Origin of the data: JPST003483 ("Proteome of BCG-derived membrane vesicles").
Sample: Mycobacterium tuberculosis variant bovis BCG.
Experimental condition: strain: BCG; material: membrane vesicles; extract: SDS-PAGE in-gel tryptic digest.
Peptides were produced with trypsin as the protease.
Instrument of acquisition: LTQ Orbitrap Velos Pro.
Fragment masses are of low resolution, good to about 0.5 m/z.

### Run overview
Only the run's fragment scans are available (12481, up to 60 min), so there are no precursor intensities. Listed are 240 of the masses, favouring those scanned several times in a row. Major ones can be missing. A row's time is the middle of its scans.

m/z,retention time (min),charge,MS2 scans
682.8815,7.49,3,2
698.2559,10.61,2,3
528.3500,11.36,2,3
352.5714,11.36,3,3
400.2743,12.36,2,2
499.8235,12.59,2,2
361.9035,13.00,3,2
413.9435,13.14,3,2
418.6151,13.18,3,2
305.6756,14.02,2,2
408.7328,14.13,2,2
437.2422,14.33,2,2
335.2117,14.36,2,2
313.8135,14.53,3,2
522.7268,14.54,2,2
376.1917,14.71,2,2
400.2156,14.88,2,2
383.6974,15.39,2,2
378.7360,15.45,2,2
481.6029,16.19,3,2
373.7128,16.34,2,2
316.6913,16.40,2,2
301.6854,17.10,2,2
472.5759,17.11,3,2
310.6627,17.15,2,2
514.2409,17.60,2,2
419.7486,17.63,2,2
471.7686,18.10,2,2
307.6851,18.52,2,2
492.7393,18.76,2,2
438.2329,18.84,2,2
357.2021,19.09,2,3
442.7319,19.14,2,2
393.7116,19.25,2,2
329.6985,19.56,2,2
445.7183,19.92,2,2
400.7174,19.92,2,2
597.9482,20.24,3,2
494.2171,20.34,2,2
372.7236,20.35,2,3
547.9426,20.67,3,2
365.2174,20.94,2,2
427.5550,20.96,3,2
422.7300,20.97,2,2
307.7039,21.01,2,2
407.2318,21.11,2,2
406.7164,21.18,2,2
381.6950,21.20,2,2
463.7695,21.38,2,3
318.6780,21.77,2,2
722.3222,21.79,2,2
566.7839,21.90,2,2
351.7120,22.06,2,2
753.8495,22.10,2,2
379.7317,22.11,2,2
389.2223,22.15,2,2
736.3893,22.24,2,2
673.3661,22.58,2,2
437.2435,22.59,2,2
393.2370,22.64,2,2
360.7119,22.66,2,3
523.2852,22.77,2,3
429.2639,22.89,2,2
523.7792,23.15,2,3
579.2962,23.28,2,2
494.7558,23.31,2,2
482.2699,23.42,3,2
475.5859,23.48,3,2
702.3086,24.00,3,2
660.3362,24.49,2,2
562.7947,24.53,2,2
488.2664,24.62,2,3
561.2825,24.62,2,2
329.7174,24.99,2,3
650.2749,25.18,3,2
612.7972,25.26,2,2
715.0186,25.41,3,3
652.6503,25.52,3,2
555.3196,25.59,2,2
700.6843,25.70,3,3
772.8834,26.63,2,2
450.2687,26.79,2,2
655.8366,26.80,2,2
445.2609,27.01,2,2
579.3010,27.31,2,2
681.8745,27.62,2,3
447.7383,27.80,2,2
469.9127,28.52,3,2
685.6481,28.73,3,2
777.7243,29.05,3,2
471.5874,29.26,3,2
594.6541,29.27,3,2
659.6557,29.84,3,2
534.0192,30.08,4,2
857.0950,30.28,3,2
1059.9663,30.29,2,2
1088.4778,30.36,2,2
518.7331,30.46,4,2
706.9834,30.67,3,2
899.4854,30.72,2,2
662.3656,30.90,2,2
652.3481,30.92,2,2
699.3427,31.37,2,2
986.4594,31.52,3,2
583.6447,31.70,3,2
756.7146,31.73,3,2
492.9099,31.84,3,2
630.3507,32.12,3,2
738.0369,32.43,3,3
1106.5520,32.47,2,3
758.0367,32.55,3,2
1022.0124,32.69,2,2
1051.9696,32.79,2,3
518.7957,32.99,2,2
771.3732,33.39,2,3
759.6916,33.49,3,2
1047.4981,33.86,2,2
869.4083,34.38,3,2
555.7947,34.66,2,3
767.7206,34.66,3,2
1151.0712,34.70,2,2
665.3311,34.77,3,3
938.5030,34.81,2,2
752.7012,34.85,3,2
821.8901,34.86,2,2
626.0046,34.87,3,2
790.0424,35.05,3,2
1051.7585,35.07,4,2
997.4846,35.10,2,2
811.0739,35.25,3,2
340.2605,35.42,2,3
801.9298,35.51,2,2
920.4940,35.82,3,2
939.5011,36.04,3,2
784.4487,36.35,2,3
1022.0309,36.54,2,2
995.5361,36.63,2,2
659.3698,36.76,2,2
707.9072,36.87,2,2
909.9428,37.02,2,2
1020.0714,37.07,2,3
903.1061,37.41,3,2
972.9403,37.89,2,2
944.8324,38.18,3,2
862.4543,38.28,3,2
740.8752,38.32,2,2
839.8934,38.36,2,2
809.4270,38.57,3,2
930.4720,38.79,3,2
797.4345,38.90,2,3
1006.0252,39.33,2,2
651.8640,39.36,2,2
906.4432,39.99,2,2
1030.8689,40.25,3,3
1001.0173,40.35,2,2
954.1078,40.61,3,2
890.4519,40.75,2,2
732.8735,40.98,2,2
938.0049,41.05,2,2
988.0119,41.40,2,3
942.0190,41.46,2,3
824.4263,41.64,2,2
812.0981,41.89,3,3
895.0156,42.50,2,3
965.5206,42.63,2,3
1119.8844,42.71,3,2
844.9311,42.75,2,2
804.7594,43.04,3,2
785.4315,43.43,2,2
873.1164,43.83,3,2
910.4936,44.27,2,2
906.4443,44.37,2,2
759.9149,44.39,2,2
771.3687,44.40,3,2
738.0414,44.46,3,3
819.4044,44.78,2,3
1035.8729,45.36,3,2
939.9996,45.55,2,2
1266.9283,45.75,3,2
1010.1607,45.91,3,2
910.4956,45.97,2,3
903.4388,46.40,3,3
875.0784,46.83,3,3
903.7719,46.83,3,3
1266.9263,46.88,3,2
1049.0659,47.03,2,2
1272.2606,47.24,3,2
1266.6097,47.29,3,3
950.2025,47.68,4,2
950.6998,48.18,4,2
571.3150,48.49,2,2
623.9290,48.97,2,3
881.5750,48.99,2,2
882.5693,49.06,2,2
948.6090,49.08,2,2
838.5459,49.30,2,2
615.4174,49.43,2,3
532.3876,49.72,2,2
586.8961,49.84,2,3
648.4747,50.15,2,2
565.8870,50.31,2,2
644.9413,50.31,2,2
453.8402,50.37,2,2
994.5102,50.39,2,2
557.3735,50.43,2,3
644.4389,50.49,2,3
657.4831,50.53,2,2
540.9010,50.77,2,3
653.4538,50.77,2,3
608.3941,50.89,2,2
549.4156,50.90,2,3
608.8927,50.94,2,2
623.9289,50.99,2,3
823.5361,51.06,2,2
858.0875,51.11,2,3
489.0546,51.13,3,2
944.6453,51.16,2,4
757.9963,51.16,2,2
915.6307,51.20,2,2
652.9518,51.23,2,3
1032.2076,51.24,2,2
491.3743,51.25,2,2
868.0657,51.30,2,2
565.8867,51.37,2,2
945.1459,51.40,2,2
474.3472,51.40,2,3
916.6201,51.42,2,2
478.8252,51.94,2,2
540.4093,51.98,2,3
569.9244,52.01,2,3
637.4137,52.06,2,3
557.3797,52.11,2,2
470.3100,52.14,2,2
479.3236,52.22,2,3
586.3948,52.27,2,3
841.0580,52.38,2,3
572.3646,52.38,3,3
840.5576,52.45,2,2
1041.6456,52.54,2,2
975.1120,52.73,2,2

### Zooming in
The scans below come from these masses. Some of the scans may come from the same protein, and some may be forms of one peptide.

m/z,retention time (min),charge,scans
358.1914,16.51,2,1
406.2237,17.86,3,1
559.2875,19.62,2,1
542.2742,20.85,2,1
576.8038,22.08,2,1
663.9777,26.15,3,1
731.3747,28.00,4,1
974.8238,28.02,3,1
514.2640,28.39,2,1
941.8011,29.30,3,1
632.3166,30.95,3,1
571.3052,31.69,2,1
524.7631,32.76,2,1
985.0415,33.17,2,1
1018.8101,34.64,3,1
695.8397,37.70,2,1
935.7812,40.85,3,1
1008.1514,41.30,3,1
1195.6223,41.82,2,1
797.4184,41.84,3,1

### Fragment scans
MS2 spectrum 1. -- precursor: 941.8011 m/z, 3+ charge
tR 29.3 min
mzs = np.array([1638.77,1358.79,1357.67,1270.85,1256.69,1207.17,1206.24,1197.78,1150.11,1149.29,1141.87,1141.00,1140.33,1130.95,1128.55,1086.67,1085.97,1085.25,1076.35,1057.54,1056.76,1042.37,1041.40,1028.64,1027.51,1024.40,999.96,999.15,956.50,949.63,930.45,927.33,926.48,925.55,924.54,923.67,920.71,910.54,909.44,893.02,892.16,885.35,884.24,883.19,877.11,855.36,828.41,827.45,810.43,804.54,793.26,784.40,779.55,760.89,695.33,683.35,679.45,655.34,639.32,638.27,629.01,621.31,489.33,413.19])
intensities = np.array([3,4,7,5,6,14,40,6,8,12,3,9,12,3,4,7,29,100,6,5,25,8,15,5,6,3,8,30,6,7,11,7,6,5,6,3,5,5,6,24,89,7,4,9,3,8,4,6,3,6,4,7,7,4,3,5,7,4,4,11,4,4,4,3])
Assignment: LGLENQGDVDPQSITGATATATH(cam)GTGVR (70%)
Source protein: L-gulono-1,4-lactone dehydrogenase (Rv1771, P9WIT3), if the peptide is right
Peaks accounted for: b_4 (413.19), y_5 (489.33), b_6-NH3 (638.27), b_6-NH3 13C (639.32), b_6 (655.34), y_14++ (679.45), y_6 (683.35), b_7-NH3 (695.33), y_16++ (779.55), b_8 (827.45), y_8 (855.36), y_18-H2O++ (883.19), y_18++ (892.16), b_9-NH3 (909.44), b_9 (926.48), y_19++ (949.63), y_9 (956.50), y_20++ (999.15), b_10-NH3 (1024.40), y_10 (1027.51), b_10 (1041.40), b_10 13C (1042.37), y_21++ (1056.76), y_22++ (1085.25), y_11 (1128.55), y_23-H2O++ or y_23-NH3++ (1140.33), y_23++ (1149.29), y_24++ (1206.24), y_13 (1256.69), y_14 (1357.67), y_14 13C (1358.79)

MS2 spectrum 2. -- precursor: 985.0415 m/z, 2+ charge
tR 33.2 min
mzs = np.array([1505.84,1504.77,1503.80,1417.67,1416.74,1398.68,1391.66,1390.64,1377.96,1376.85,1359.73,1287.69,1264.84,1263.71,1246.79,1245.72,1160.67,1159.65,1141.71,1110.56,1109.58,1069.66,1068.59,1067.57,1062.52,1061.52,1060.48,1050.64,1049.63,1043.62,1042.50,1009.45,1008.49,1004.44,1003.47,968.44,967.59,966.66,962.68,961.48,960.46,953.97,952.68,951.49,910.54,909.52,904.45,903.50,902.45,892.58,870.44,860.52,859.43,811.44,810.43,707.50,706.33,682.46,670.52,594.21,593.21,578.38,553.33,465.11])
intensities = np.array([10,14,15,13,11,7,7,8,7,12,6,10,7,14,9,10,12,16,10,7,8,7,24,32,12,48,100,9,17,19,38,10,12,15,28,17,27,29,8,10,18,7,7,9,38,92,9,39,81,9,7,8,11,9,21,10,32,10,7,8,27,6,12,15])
Assignment: VLQIVEQVGTPVIC(cam)TQGK (90%)
Source protein: 8-oxo-(d)GTP phosphatase (mutT1, P9WIY3)
Peaks accounted for: b_5 (553.33), y_5 (593.21), y_5 13C (594.21), b_6 (682.46), y_6 (706.33), y_6 13C (707.50), b_7 (810.43), b_7 13C (811.44), b_8-NH3 (892.58), y_8 (902.45), y_8 13C (903.50), b_8 (909.52), b_8 13C (910.54), b_9 (966.66), y_9 (1003.47), y_9 13C (1004.44), b_10-H2O (1049.63), b_10-H2O 13C (1050.64), y_10 (1060.48), y_10 13C (1061.52), b_10 (1067.57), b_10 13C (1068.59), y_11 (1159.65), y_11 13C (1160.67), b_12-H2O (1245.72), b_12-H2O 13C (1246.79), b_12 (1263.71), b_12 13C (1264.84), y_12 (1287.69), b_13-NH3 (1359.73), b_13 (1376.85), b_13 13C (1377.96), y_13-H2O (1398.68), y_13 (1416.74)

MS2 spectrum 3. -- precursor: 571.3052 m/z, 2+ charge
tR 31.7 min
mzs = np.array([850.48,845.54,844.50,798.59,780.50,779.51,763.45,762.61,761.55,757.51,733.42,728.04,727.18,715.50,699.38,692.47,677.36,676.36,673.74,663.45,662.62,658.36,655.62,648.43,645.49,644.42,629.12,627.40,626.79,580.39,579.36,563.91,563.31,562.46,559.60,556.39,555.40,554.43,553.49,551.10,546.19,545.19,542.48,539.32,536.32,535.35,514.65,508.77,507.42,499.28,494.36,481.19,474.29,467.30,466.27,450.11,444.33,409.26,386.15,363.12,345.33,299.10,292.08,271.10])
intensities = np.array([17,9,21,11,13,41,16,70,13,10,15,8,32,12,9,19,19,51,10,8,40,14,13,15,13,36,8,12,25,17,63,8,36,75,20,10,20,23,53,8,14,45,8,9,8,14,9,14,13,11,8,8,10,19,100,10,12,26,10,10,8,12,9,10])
Assignment: AGYASLIGYAR (99%)
Source protein: Putative transport protein Rv0205 (Rv0205, P9WFM5)
Peaks accounted for: b_3 (292.08), b_4 (363.12), y_3 (409.26), y_4 (466.27), y_4 13C (467.30), y_9++ (507.42), p-H2O++ (562.46), y_5 (579.36), y_5 13C (580.39), b_7-H2O (658.36), b_7 (676.36), b_7 13C (677.36), y_6 (692.47), b_8 (733.42), y_7 (779.51), y_7 13C (780.50), y_8 (850.48)

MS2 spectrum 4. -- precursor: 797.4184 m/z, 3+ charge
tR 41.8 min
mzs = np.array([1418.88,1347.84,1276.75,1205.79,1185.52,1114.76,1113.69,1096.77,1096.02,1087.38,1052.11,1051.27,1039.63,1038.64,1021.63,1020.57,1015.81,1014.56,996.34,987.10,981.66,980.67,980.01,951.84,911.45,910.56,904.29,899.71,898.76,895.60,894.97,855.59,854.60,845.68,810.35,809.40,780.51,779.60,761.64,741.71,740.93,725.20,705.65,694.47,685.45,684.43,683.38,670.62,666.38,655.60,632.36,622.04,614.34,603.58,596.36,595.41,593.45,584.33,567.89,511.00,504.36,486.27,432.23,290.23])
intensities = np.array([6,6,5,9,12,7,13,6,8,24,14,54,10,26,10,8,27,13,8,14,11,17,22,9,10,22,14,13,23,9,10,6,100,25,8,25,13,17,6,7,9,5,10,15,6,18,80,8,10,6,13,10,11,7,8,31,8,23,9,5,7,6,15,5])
Assignment: AQAEALVPQLLAFGATDVYAADR (99%)
Source protein: 8-oxo-(d)GTP phosphatase (mutT1, P9WIY3)
Peaks accounted for: y_2 (290.23), y_4 (432.23), b_11++ (567.89), b_6 (584.33), y_11++ (593.45), y_5 (595.41), y_5 13C (596.36), b_12++ (603.58), b_7-NH3 (666.38), b_7 (683.38), b_7 13C (684.43), y_6 (694.47), b_14++ (705.65), b_15++ (740.93), y_7 (809.40), y_7 13C (810.35), y_16-H2O++ (845.68), y_16++ (854.60), b_18++ (898.76), y_17++ (904.29), y_8 (910.56), y_8 13C (911.45), b_19++ (980.01), y_19-H2O++ (987.10), y_19++ (996.34), b_20++ (1015.81), y_10-H2O (1020.57), b_10 (1021.63), y_10 (1038.64), y_10 13C (1039.63), b_21++ (1051.27), y_21-H2O++ (1087.38), y_21++ (1096.02), y_11 (1185.52), b_12 (1205.79)

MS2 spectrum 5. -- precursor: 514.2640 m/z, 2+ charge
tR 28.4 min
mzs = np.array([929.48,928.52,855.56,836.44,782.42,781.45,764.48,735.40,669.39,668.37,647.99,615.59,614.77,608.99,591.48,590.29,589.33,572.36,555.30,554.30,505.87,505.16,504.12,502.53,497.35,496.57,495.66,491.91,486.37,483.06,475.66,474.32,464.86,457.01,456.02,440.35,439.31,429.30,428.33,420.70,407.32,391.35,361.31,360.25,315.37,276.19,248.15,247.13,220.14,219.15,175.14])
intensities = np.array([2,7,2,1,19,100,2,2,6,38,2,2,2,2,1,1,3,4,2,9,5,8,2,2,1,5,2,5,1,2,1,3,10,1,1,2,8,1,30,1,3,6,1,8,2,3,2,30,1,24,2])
Assignment: VFLNDYTR (99%)
Source protein: L-gulono-1,4-lactone dehydrogenase (Rv1771, P9WIT3)
Peaks accounted for: a_2 (219.15), b_2 (247.13), y_2 (276.19), b_3 (360.25), b_3 13C (361.31), y_6++ (391.35), y_3 (439.31), y_3 13C (440.35), y_7++ (464.86), b_4 (474.32), p-H2O++ (505.16), y_4 (554.30), y_4 13C (555.30), b_5-NH3 (572.36), b_5 (589.33), b_5 13C (590.29), y_5 (668.37), y_5 13C (669.39), b_6-NH3 (735.40), y_6-NH3 (764.48), y_6 (781.45), y_6 13C (782.42), y_7 (928.52), y_7 13C (929.48)

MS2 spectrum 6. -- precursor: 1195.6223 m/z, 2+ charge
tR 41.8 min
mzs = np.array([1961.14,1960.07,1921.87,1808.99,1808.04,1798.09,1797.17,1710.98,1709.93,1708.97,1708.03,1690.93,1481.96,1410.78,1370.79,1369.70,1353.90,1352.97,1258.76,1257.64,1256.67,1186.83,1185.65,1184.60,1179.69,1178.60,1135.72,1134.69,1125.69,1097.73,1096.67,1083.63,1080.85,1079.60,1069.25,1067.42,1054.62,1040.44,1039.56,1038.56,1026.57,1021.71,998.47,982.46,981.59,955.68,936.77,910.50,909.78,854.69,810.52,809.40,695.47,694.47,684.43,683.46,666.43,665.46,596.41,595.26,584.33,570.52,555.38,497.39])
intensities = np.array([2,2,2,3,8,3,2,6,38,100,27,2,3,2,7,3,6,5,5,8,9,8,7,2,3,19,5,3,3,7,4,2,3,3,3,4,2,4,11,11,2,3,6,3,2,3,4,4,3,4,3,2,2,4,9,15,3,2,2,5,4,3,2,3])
The same neutral mass as scan 4, in a different charge state and at about the same time. The peaks in common include scan 4's b_10, y_5, y_6, y_7, y_8, y_10, y_11 and y_16++.
Assignment: AQAEALVPQLLAFGATDVYAADR (99%)
Source protein: 8-oxo-(d)GTP phosphatase (mutT1, P9WIY3)
Peaks accounted for: b_6 (584.33), y_5 (595.26), b_7-H2O (665.46), b_7-NH3 (666.43), b_7 (683.46), b_7 13C (684.43), y_6 (694.47), y_6 13C (695.47), y_7 (809.40), y_16++ (854.69), y_8 (910.50), y_9 (981.59), b_10 (1021.71), y_10 (1038.56), b_11 (1134.69), y_11 (1185.65), p-H2O++ (1186.83), y_12 (1256.67), y_12 13C (1257.64), b_13 (1352.97), y_13 (1369.70), y_16-NH3 (1690.93), y_16 (1708.03)

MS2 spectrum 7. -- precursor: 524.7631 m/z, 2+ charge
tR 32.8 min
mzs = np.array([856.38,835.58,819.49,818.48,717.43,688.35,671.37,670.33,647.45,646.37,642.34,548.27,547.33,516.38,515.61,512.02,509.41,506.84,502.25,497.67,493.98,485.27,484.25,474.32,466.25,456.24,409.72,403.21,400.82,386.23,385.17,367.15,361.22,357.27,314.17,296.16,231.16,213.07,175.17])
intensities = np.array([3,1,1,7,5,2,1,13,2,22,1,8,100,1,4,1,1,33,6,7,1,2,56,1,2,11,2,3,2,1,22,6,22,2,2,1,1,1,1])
Assignment: ETTAVWWR (99%)
Source protein: Polyprenol-phosphate-mannose-dependent alpha-(1-2)-phosphatidylinositol mannoside mannosyltransferase (Rv2181, P9WMZ9)
Peaks accounted for: y_1 (175.17), y_2 (361.22), b_4-H2O (385.17), b_4-H2O 13C (386.23), b_4 (403.21), y_6++ (409.72), b_5-H2O (484.25), b_5 (502.25), y_3 (547.33), y_3 13C (548.27), y_4 (646.37), y_4 13C (647.45), b_6-H2O (670.33), b_6-H2O 13C (671.37), b_6 (688.35), y_5 (717.43), y_6 (818.48), y_6 13C (819.49), b_7-H2O (856.38)

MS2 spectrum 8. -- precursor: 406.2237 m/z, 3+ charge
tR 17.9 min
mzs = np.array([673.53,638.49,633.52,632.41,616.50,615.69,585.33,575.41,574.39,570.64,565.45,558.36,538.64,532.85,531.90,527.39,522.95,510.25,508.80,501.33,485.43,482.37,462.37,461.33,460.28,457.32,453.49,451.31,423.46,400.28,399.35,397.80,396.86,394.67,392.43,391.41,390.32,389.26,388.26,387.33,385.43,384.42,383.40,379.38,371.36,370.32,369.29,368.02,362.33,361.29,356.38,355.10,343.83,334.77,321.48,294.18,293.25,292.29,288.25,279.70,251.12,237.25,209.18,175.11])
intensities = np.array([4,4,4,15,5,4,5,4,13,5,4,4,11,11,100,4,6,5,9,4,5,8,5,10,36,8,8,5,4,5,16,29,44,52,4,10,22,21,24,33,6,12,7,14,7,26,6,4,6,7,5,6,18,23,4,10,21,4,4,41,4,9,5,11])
Assignment: RHYQTAATLR (99%)
Source protein: L-gulono-1,4-lactone dehydrogenase (Rv1771, P9WIT3)
Peaks accounted for: y_1 (175.11), y_2 (288.25), b_4++ (293.25), b_5-H2O++ (334.77), b_5++ (343.83), b_6-H2O++ (370.32), b_6++ (379.38), y_3 (389.26), b_3 (457.32), y_4 (460.28), y_4 13C (461.33), b_4 (585.33), y_6 (632.41), y_6 13C (633.52)

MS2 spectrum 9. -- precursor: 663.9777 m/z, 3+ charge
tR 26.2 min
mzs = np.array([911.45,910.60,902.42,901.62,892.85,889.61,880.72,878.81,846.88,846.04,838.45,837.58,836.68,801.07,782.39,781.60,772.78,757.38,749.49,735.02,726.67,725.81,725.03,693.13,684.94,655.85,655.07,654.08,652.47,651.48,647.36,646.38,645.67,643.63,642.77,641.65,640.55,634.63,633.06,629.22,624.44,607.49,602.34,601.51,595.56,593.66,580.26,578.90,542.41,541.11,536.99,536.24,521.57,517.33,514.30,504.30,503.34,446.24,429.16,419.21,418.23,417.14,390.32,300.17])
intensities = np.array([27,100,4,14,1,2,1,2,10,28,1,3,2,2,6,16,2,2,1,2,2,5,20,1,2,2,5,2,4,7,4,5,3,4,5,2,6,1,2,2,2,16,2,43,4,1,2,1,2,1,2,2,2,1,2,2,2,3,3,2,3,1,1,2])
Assignment: AVEEIM(ox)DDYAGRPHWGK (99%)
Source protein: L-gulono-1,4-lactone dehydrogenase (Rv1771, P9WIT3)
Peaks accounted for: b_4 (429.16), y_9++ (536.24), b_5 (542.41), y_15-H2O+++ (601.51), y_15+++ or y_5-NH3 (607.49), y_11++ (651.48), y_12++ (725.03), y_13++ (781.60), y_14++ (846.04), y_15-H2O++ (901.62), y_15++ (910.60)

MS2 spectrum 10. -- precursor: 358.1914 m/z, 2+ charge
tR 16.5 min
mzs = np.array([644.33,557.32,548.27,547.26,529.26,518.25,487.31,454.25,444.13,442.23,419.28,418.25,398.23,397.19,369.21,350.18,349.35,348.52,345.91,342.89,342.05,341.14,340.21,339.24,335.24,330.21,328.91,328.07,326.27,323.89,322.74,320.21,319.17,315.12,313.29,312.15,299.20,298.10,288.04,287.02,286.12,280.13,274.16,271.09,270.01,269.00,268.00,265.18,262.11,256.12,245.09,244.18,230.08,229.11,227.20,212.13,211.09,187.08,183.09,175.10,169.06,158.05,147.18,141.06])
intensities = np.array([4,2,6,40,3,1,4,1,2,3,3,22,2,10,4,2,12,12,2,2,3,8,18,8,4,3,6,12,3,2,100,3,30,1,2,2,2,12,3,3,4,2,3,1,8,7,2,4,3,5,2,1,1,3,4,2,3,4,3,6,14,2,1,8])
Assignment: APEVGSR (99%)
Source protein: Polyprenol-phosphate-mannose-dependent alpha-(1-2)-phosphatidylinositol mannoside mannosyltransferase (Rv2181, P9WMZ9)
Peaks accounted for: a_2 (141.06), y_1-NH3 (158.05), b_2 (169.06), y_1 (175.10), y_2-NH3 (245.09), y_2 (262.11), a_3 (270.01), b_3 (298.10), y_3 (319.17), y_6++ (322.74), a_4 (369.21), b_4 (397.19), b_4 13C (398.23), y_4 (418.25), y_4 13C (419.28), b_5 (454.25), y_5-H2O (529.26), y_5 (547.26), y_5 13C (548.27), y_6 (644.33)

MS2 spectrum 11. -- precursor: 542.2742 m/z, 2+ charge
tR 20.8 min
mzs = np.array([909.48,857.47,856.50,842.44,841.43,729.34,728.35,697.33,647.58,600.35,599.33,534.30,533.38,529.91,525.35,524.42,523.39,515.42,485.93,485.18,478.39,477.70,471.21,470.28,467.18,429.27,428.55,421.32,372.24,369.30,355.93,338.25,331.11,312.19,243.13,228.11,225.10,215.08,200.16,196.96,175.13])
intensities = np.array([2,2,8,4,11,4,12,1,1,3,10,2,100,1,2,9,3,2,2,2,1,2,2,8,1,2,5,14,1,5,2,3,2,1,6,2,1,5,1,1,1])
Assignment: EILEETGHR (99%)
Source protein: 8-oxo-(d)GTP phosphatase (mutT1, P9WIY3)
Peaks accounted for: y_1 (175.13), a_2 (215.08), b_2 (243.13), y_2 (312.19), b_3-H2O (338.25), y_3 (369.30), y_7++ (421.32), y_4 (470.28), y_4 13C (471.21), y_8++ (477.70), p-H2O++ (533.38), y_5 (599.33), y_5 13C (600.35), y_6 (728.35), y_6 13C (729.34), y_7 (841.43), y_7 13C (842.44), b_8 (909.48)

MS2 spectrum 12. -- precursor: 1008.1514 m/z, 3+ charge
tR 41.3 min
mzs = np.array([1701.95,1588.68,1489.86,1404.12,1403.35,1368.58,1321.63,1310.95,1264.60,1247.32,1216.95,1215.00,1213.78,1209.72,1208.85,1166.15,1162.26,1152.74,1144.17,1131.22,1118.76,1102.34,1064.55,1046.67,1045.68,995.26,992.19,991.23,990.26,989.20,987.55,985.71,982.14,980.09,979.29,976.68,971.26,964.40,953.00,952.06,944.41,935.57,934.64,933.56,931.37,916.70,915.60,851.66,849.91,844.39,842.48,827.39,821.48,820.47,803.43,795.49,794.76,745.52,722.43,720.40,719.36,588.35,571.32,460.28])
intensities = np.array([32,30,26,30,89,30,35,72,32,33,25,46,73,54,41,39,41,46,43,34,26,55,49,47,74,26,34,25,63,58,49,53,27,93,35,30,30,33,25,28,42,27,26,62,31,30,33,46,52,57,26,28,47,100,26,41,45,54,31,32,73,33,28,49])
Assignment: VTDAADTGLSDASADVVIGEAMLTMQGNAAK (90%)
Source protein: Methyltransferase/methylase (ERS007681_02550, A0A0T9XXA8)
Peaks accounted for: y_5 (460.28), y_6-NH3 (571.32), y_6 (588.35), y_7 (719.36), y_7 13C (720.40), b_16++ (745.52), b_17++ (794.76), y_8-NH3 (803.43), y_8 (820.47), y_8 13C (821.48), b_9-NH3 (827.39), b_18-H2O++ (842.48), b_9 (844.39), b_18++ (851.66), b_10 (931.37), y_9 (933.56), y_9 13C (934.64), b_20-H2O++ (935.57), b_20++ (944.41), b_21-H2O++ (971.26), b_21++ (980.09), y_20++ (989.20), b_22++ (1045.68), y_10 (1064.55), b_23++ (1102.34), b_24++ (1152.74), y_25-H2O++ or y_25-NH3++ (1216.95), y_12 (1264.60), b_27++ (1310.95), y_13 (1321.63), b_29++ (1403.35), b_16 (1489.86), b_17 (1588.68), b_18 (1701.95)

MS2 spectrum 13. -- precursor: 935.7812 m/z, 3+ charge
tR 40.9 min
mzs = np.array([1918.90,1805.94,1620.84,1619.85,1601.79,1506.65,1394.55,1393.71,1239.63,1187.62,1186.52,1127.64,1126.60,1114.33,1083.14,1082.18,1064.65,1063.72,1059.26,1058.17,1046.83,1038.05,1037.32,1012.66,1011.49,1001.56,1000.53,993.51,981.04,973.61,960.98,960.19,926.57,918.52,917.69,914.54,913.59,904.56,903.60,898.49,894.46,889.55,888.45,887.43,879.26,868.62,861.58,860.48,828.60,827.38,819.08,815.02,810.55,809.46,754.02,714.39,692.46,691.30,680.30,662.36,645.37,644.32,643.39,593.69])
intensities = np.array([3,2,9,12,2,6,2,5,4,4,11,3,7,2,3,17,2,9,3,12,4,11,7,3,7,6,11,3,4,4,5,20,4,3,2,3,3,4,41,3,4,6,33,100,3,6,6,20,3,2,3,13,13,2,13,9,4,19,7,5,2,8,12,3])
Assignment: STGGEFTPGSEVDELIWLPVPDAM(ox)NK (90%)
Source protein: 8-oxo-(d)GTP phosphatase (mutT1, P9WIY3)
Peaks accounted for: b_7-H2O (662.36), b_7 (680.30), y_6 (691.30), y_6 13C (692.46), b_15++ (754.02), b_16++ (810.55), y_8 (887.43), y_8 13C (888.45), b_17-H2O++ (894.46), b_17++ (903.60), b_18++ (960.19), y_9 (1000.53), y_9 13C (1001.56), b_20++ (1058.17), y_19++ (1063.72), y_20++ (1114.33), y_10 (1186.52), b_14 (1393.71), b_14 13C (1394.55), b_15 (1506.65), b_16-H2O (1601.79), b_16 (1619.85), b_16 13C (1620.84), b_17 (1805.94), b_18 (1918.90)

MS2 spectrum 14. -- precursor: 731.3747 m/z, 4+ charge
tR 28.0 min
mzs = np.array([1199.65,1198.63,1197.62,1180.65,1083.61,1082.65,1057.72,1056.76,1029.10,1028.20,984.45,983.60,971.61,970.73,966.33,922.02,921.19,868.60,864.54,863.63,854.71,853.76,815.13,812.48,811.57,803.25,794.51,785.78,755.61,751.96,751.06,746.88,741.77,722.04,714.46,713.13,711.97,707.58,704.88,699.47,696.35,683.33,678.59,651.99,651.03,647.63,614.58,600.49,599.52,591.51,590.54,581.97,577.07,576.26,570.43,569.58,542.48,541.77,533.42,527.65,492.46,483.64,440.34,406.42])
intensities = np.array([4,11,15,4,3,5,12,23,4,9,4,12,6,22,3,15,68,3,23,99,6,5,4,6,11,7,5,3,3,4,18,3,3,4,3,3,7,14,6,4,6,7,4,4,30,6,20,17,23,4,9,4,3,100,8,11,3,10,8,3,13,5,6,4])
Assignment: RLGLENQGDVDPQSITGATATATHGTGVR (99%)
Source protein: L-gulono-1,4-lactone dehydrogenase (Rv1771, P9WIT3)
Peaks accounted for: b_4 (440.34), b_9++ (492.46), b_5 (569.58), y_18+++ (576.26), b_11++ (599.52), y_19+++ (614.58), y_14++ (651.03), y_15++ (707.58), y_16++ (751.06), b_14++ (755.61), b_7-NH3 (794.51), b_7 (811.57), b_7 13C (812.48), y_17++ (815.13), y_18++ (863.63), b_8 (868.60), y_19++ (921.19), y_10 or y_20++ (970.73), b_9 (983.60), b_9 13C (984.45), y_21++ (1028.20), y_22++ (1056.76), b_10 (1082.65), b_10 13C (1083.61), b_11-NH3 (1180.65), b_11 (1197.62), b_11 13C (1198.63)

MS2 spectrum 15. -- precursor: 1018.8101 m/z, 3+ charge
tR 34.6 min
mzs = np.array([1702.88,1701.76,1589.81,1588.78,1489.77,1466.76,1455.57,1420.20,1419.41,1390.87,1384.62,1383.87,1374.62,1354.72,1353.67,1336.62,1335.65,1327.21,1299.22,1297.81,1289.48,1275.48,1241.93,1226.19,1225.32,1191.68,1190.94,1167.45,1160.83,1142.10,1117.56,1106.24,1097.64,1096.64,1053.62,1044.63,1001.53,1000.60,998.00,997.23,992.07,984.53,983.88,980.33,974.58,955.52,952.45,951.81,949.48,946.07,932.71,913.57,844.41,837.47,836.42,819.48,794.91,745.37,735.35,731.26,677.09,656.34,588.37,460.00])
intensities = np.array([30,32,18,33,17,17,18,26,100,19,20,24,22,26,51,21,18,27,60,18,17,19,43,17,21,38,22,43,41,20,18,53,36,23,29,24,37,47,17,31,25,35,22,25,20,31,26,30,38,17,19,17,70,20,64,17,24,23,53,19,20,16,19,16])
Against scan 12, the neutral mass is about 31.98 Da heavier. The peaks in common include that scan's b_9, b_16, b_16++, b_17, b_17++, b_18 and y_6. Moved by the same mass, divided by the ion's charge: that scan's b_29++ to 1419.41, y_10 to 1096.64, y_13 to 1353.67.
Assignment: VTDAADTGLSDASADVVIGEAM(ox)LTM(ox)QGNAAK (99%)
Source protein: Methyltransferase/methylase (ERS007681_02550, A0A0T9XXA8)
Peaks accounted for: y_6 (588.37), b_7-H2O (656.34), b_8 (731.26), y_7 (735.35), b_16++ (745.37), b_17++ (794.91), y_8 (836.42), y_8 13C (837.47), b_9 (844.41), y_9 (949.48), b_22-H2O++ (1044.63), b_22++ or y_21-H2O++ (1053.62), y_10 (1096.64), y_22++ (1106.24), b_12 (1117.56), b_24++ (1160.83), y_11 (1167.45), y_24++ (1190.94), y_25++ (1241.93), b_14 (1275.48), y_26++ (1299.22), y_13-H2O (1335.65), y_13-NH3 (1336.62), y_13 (1353.67), y_13 13C (1354.72), b_28-H2O++ (1374.62), b_28++ (1383.87), b_29++ (1419.41), y_14 (1466.76), b_16 (1489.77), b_17 (1588.78), b_17 13C (1589.81), b_18 (1701.76), b_18 13C (1702.88)

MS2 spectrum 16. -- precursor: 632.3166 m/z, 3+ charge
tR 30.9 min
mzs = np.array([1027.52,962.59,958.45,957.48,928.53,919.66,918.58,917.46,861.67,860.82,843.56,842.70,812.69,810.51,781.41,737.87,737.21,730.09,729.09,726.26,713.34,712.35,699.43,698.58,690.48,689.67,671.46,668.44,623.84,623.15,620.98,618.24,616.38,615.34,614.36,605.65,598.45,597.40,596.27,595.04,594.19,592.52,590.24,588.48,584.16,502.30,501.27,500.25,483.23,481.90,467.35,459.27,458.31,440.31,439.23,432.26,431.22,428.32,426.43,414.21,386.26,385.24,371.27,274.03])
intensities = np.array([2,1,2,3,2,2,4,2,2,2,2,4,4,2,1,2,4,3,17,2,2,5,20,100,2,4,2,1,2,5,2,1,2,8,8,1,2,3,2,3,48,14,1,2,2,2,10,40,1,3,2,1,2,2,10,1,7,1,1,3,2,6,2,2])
Assignment: DRLDPDRVFLNDYTR (99%)
Source protein: L-gulono-1,4-lactone dehydrogenase (Rv1771, P9WIT3)
Peaks accounted for: b_3 (385.24), b_3 13C (386.26), y_3 (439.23), y_3 13C (440.31), b_4 (500.25), b_4 13C (501.27), y_9++ (592.52), y_14+++ (594.19), b_5 (597.40), b_10++ (614.36), b_11++ (671.46), y_11++ (698.58), b_6 (712.35), b_6 13C (713.34), b_12++ (729.09), b_13++ (810.51), y_13++ (812.69)

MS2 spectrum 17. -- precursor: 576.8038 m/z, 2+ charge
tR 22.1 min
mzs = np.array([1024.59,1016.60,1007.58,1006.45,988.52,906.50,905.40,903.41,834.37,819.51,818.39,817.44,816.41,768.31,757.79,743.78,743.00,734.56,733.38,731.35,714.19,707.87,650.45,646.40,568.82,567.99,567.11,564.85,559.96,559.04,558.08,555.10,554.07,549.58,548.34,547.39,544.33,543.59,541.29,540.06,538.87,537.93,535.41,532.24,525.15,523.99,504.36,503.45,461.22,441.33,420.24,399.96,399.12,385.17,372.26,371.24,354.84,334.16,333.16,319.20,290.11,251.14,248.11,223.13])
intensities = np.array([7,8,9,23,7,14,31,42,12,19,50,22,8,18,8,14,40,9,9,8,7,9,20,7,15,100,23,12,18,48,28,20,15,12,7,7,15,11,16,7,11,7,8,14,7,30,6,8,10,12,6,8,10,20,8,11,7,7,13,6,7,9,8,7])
Assignment: RLDNFSTATK (99%)
Source protein: Serine/threonine-protein kinase PknI (pknI, P9WI69)
Peaks accounted for: y_2 (248.11), y_3 (319.20), b_3 (385.17), y_4 (420.24), p-H2O++ (567.99), b_5 (646.40), b_6 (733.38), y_7 (768.31), b_7-H2O (816.41), b_7-NH3 (817.44), b_7 (834.37), b_8 (905.40), b_8 13C (906.50), b_9-H2O (988.52), b_9 (1006.45), b_9 13C (1007.58)

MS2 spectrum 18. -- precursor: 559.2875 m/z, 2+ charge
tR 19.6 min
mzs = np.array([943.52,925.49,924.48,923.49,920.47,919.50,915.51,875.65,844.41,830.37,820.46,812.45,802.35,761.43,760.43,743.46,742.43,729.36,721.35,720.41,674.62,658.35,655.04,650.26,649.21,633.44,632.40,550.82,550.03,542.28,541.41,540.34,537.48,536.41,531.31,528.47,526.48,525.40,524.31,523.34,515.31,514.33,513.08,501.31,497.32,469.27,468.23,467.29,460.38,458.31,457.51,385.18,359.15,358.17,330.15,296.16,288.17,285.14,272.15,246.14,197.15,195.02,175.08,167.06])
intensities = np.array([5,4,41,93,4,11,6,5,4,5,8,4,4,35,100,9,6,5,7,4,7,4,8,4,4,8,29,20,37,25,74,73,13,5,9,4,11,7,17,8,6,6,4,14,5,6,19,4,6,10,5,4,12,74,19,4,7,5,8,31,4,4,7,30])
Compared with scan 8, this peptide measures about 99.09 Da lighter. The peaks in common include that scan's y_1, y_2, y_4 and y_6. Moved by the same mass: that scan's b_3 to 358.17 (b_2 here).
Assignment: H(cam)YQTAATLR (70%); or (cam)-HYQTAATLR (20%)
The fragments leave the site open.
Source protein: L-gulono-1,4-lactone dehydrogenase (Rv1771, P9WIT3)
Fragments explained for the first candidate: a_1 (167.06), y_1 (175.08), y_2 (288.17), a_2 (330.15), b_2 (358.17), b_2 13C (359.15), a_3 (458.31), y_4 (460.38), b_3-H2O (468.23), y_5-NH3 (514.33), y_5 (531.31), p-H2O++ (550.03), y_6 (632.40), y_6 13C (633.44), b_5 (658.35), b_6 (729.36), y_7-H2O (742.43), y_7-NH3 (743.46), y_7 (760.43), y_7 13C (761.43), a_7 (802.35), b_7-H2O (812.45), b_7 (830.37), a_8 (915.51), y_8 (923.49), y_8 13C (924.48), b_8 (943.52)

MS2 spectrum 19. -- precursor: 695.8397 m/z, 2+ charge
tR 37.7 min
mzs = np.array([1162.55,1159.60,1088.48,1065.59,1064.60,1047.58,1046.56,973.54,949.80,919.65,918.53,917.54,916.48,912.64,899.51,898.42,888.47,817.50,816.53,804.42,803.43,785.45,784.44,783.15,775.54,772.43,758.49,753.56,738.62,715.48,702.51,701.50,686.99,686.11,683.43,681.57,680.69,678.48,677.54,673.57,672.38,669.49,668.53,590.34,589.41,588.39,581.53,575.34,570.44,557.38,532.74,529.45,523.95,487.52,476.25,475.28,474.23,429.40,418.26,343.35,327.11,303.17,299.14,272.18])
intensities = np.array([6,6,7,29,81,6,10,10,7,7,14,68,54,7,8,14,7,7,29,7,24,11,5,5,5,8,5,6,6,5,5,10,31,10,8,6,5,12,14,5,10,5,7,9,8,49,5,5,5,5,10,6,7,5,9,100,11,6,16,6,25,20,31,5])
Assignment: YYFTDLLGDAGR (99%)
Source protein: Polyprenol-phosphate-mannose-dependent alpha-(1-2)-phosphatidylinositol pentamannoside mannosyltransferase (pimE, P9WN01)
Peaks accounted for: a_2 (299.14), y_3 (303.17), b_2 (327.11), y_4 (418.26), b_3 (474.23), y_5 (475.28), y_5 13C (476.25), y_10++ (532.74), b_4-H2O (557.38), y_6-H2O (570.44), b_4 (575.34), y_6 (588.39), y_6 13C (589.41), b_5-H2O (672.38), b_5-H2O 13C (673.57), y_7-H2O (683.43), p-H2O++ (686.99), y_7 (701.50), y_7 13C (702.51), b_6-H2O (785.45), b_6 (803.43), b_6 13C (804.42), y_8 (816.53), y_8 13C (817.50), a_7 (888.47), b_7-H2O (898.42), b_7 (916.48), y_9 (917.54), y_9 13C (918.53), b_8 (973.54), y_10-H2O (1046.56), y_10 (1064.60), y_10 13C (1065.59), b_9 (1088.48), b_10 (1159.60)

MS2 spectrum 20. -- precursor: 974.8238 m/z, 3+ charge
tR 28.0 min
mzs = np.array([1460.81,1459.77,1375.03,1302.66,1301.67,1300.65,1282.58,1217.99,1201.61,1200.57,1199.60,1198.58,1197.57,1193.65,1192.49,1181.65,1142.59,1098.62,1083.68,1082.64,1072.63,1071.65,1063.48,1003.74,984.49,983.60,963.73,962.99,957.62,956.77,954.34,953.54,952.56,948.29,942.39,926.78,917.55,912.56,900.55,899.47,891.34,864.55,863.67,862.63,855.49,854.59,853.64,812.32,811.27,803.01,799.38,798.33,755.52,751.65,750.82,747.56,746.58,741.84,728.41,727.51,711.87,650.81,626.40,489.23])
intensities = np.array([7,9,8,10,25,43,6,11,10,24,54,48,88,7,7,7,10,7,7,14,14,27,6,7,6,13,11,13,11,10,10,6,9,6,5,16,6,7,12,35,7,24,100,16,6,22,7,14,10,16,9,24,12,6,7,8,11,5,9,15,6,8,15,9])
Same neutral mass as scan 14, at another charge and at about the same time. The peaks in common include scan 14's b_9, b_10, b_11, b_14++, y_14++, y_16++ and y_18++.
Assignment: RLGLENQGDVDPQSITGATATATHGTGVR (99%)
Source protein: L-gulono-1,4-lactone dehydrogenase (Rv1771, P9WIT3)
Peaks accounted for: y_5 (489.23), y_6 (626.40), y_14++ (650.81), b_13++ (711.87), y_7 (727.51), y_7 13C (728.41), b_14-H2O++ (746.58), y_16++ (750.82), b_14++ (755.52), y_8 (798.33), y_8 13C (799.38), b_15-H2O++ (803.01), b_24+++ or b_15++ (812.32), b_16-H2O++ (853.64), b_16++ (862.63), y_18++ (863.67), y_9 (899.47), y_9 13C (900.55), b_18++ (926.78), y_10-H2O (952.56), b_9 (983.60), b_9 13C (984.49), y_11 (1071.65), y_11 13C (1072.63), b_10 (1082.64), b_10 13C (1083.68), b_22++ (1098.62), y_12 (1142.59), y_13-H2O (1181.65), b_11 (1197.57), b_11 13C (1198.58), y_13 (1199.60), y_13 13C (1200.57), b_24++ (1217.99), y_14-H2O (1282.58), y_14 (1300.65), y_14 13C (1301.67), b_28++ or y_28-H2O++ (1375.03)

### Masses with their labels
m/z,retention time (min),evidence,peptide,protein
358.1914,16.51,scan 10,APEVGSR,Rv2181
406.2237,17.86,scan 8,RHYQTAATLR,Rv1771
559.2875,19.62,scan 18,H(cam)YQTAATLR (site uncertain),Rv1771
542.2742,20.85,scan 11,EILEETGHR,mutT1
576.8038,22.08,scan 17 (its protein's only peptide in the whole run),RLDNFSTATK,pknI (rests on one peptide)
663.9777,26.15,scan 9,AVEEIM(ox)DDYAGRPHWGK,Rv1771
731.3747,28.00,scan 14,RLGLENQGDVDPQSITGATATATHGTGVR,Rv1771
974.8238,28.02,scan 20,RLGLENQGDVDPQSITGATATATHGTGVR,Rv1771
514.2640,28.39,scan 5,VFLNDYTR,Rv1771
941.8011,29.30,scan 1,LGLENQGDVDPQSITGATATATH(cam)GTGVR (uncertain),"Rv1771, if the peptide is right"
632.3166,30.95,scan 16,DRLDPDRVFLNDYTR,Rv1771
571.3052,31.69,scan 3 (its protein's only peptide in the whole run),AGYASLIGYAR,Rv0205 (rests on one peptide)
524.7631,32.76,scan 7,ETTAVWWR,Rv2181
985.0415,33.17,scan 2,VLQIVEQVGTPVIC(cam)TQGK,mutT1
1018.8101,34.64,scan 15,VTDAADTGLSDASADVVIGEAM(ox)LTM(ox)QGNAAK,Methyltransferase/methylase (A0A0T9XXA8)
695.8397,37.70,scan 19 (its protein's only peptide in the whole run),YYFTDLLGDAGR,pimE (rests on one peptide)
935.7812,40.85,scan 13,STGGEFTPGSEVDELIWLPVPDAM(ox)NK,mutT1
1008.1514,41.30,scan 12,VTDAADTGLSDASADVVIGEAMLTMQGNAAK,Methyltransferase/methylase (A0A0T9XXA8)
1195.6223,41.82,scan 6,AQAEALVPQLLAFGATDVYAADR,mutT1
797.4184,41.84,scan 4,AQAEALVPQLLAFGATDVYAADR,mutT1

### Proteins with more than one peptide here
- Scans 2, 4, 6, 11 and 13: 4 peptides of 8-oxo-(d)GTP phosphatase (mutT1, P9WIY3). These scans cover residues 69-77, 108-133, 185-207 and 247-264 of its 317 residues.
- Scans 5, 8, 9, 14, 16, 18 and 20: 6 peptides of L-gulono-1,4-lactone dehydrogenase (Rv1771, P9WIT3). These scans cover residues 99-127, 369-395 and 409-423 of its 428 residues. Scan 1 may belong here too.
- Scans 7 and 10: 2 peptides of Polyprenol-phosphate-mannose-dependent alpha-(1-2)-phosphatidylinositol mannoside mannosyltransferase (Rv2181, P9WMZ9). These scans cover residues 6-12 and 377-384 of its 427 residues.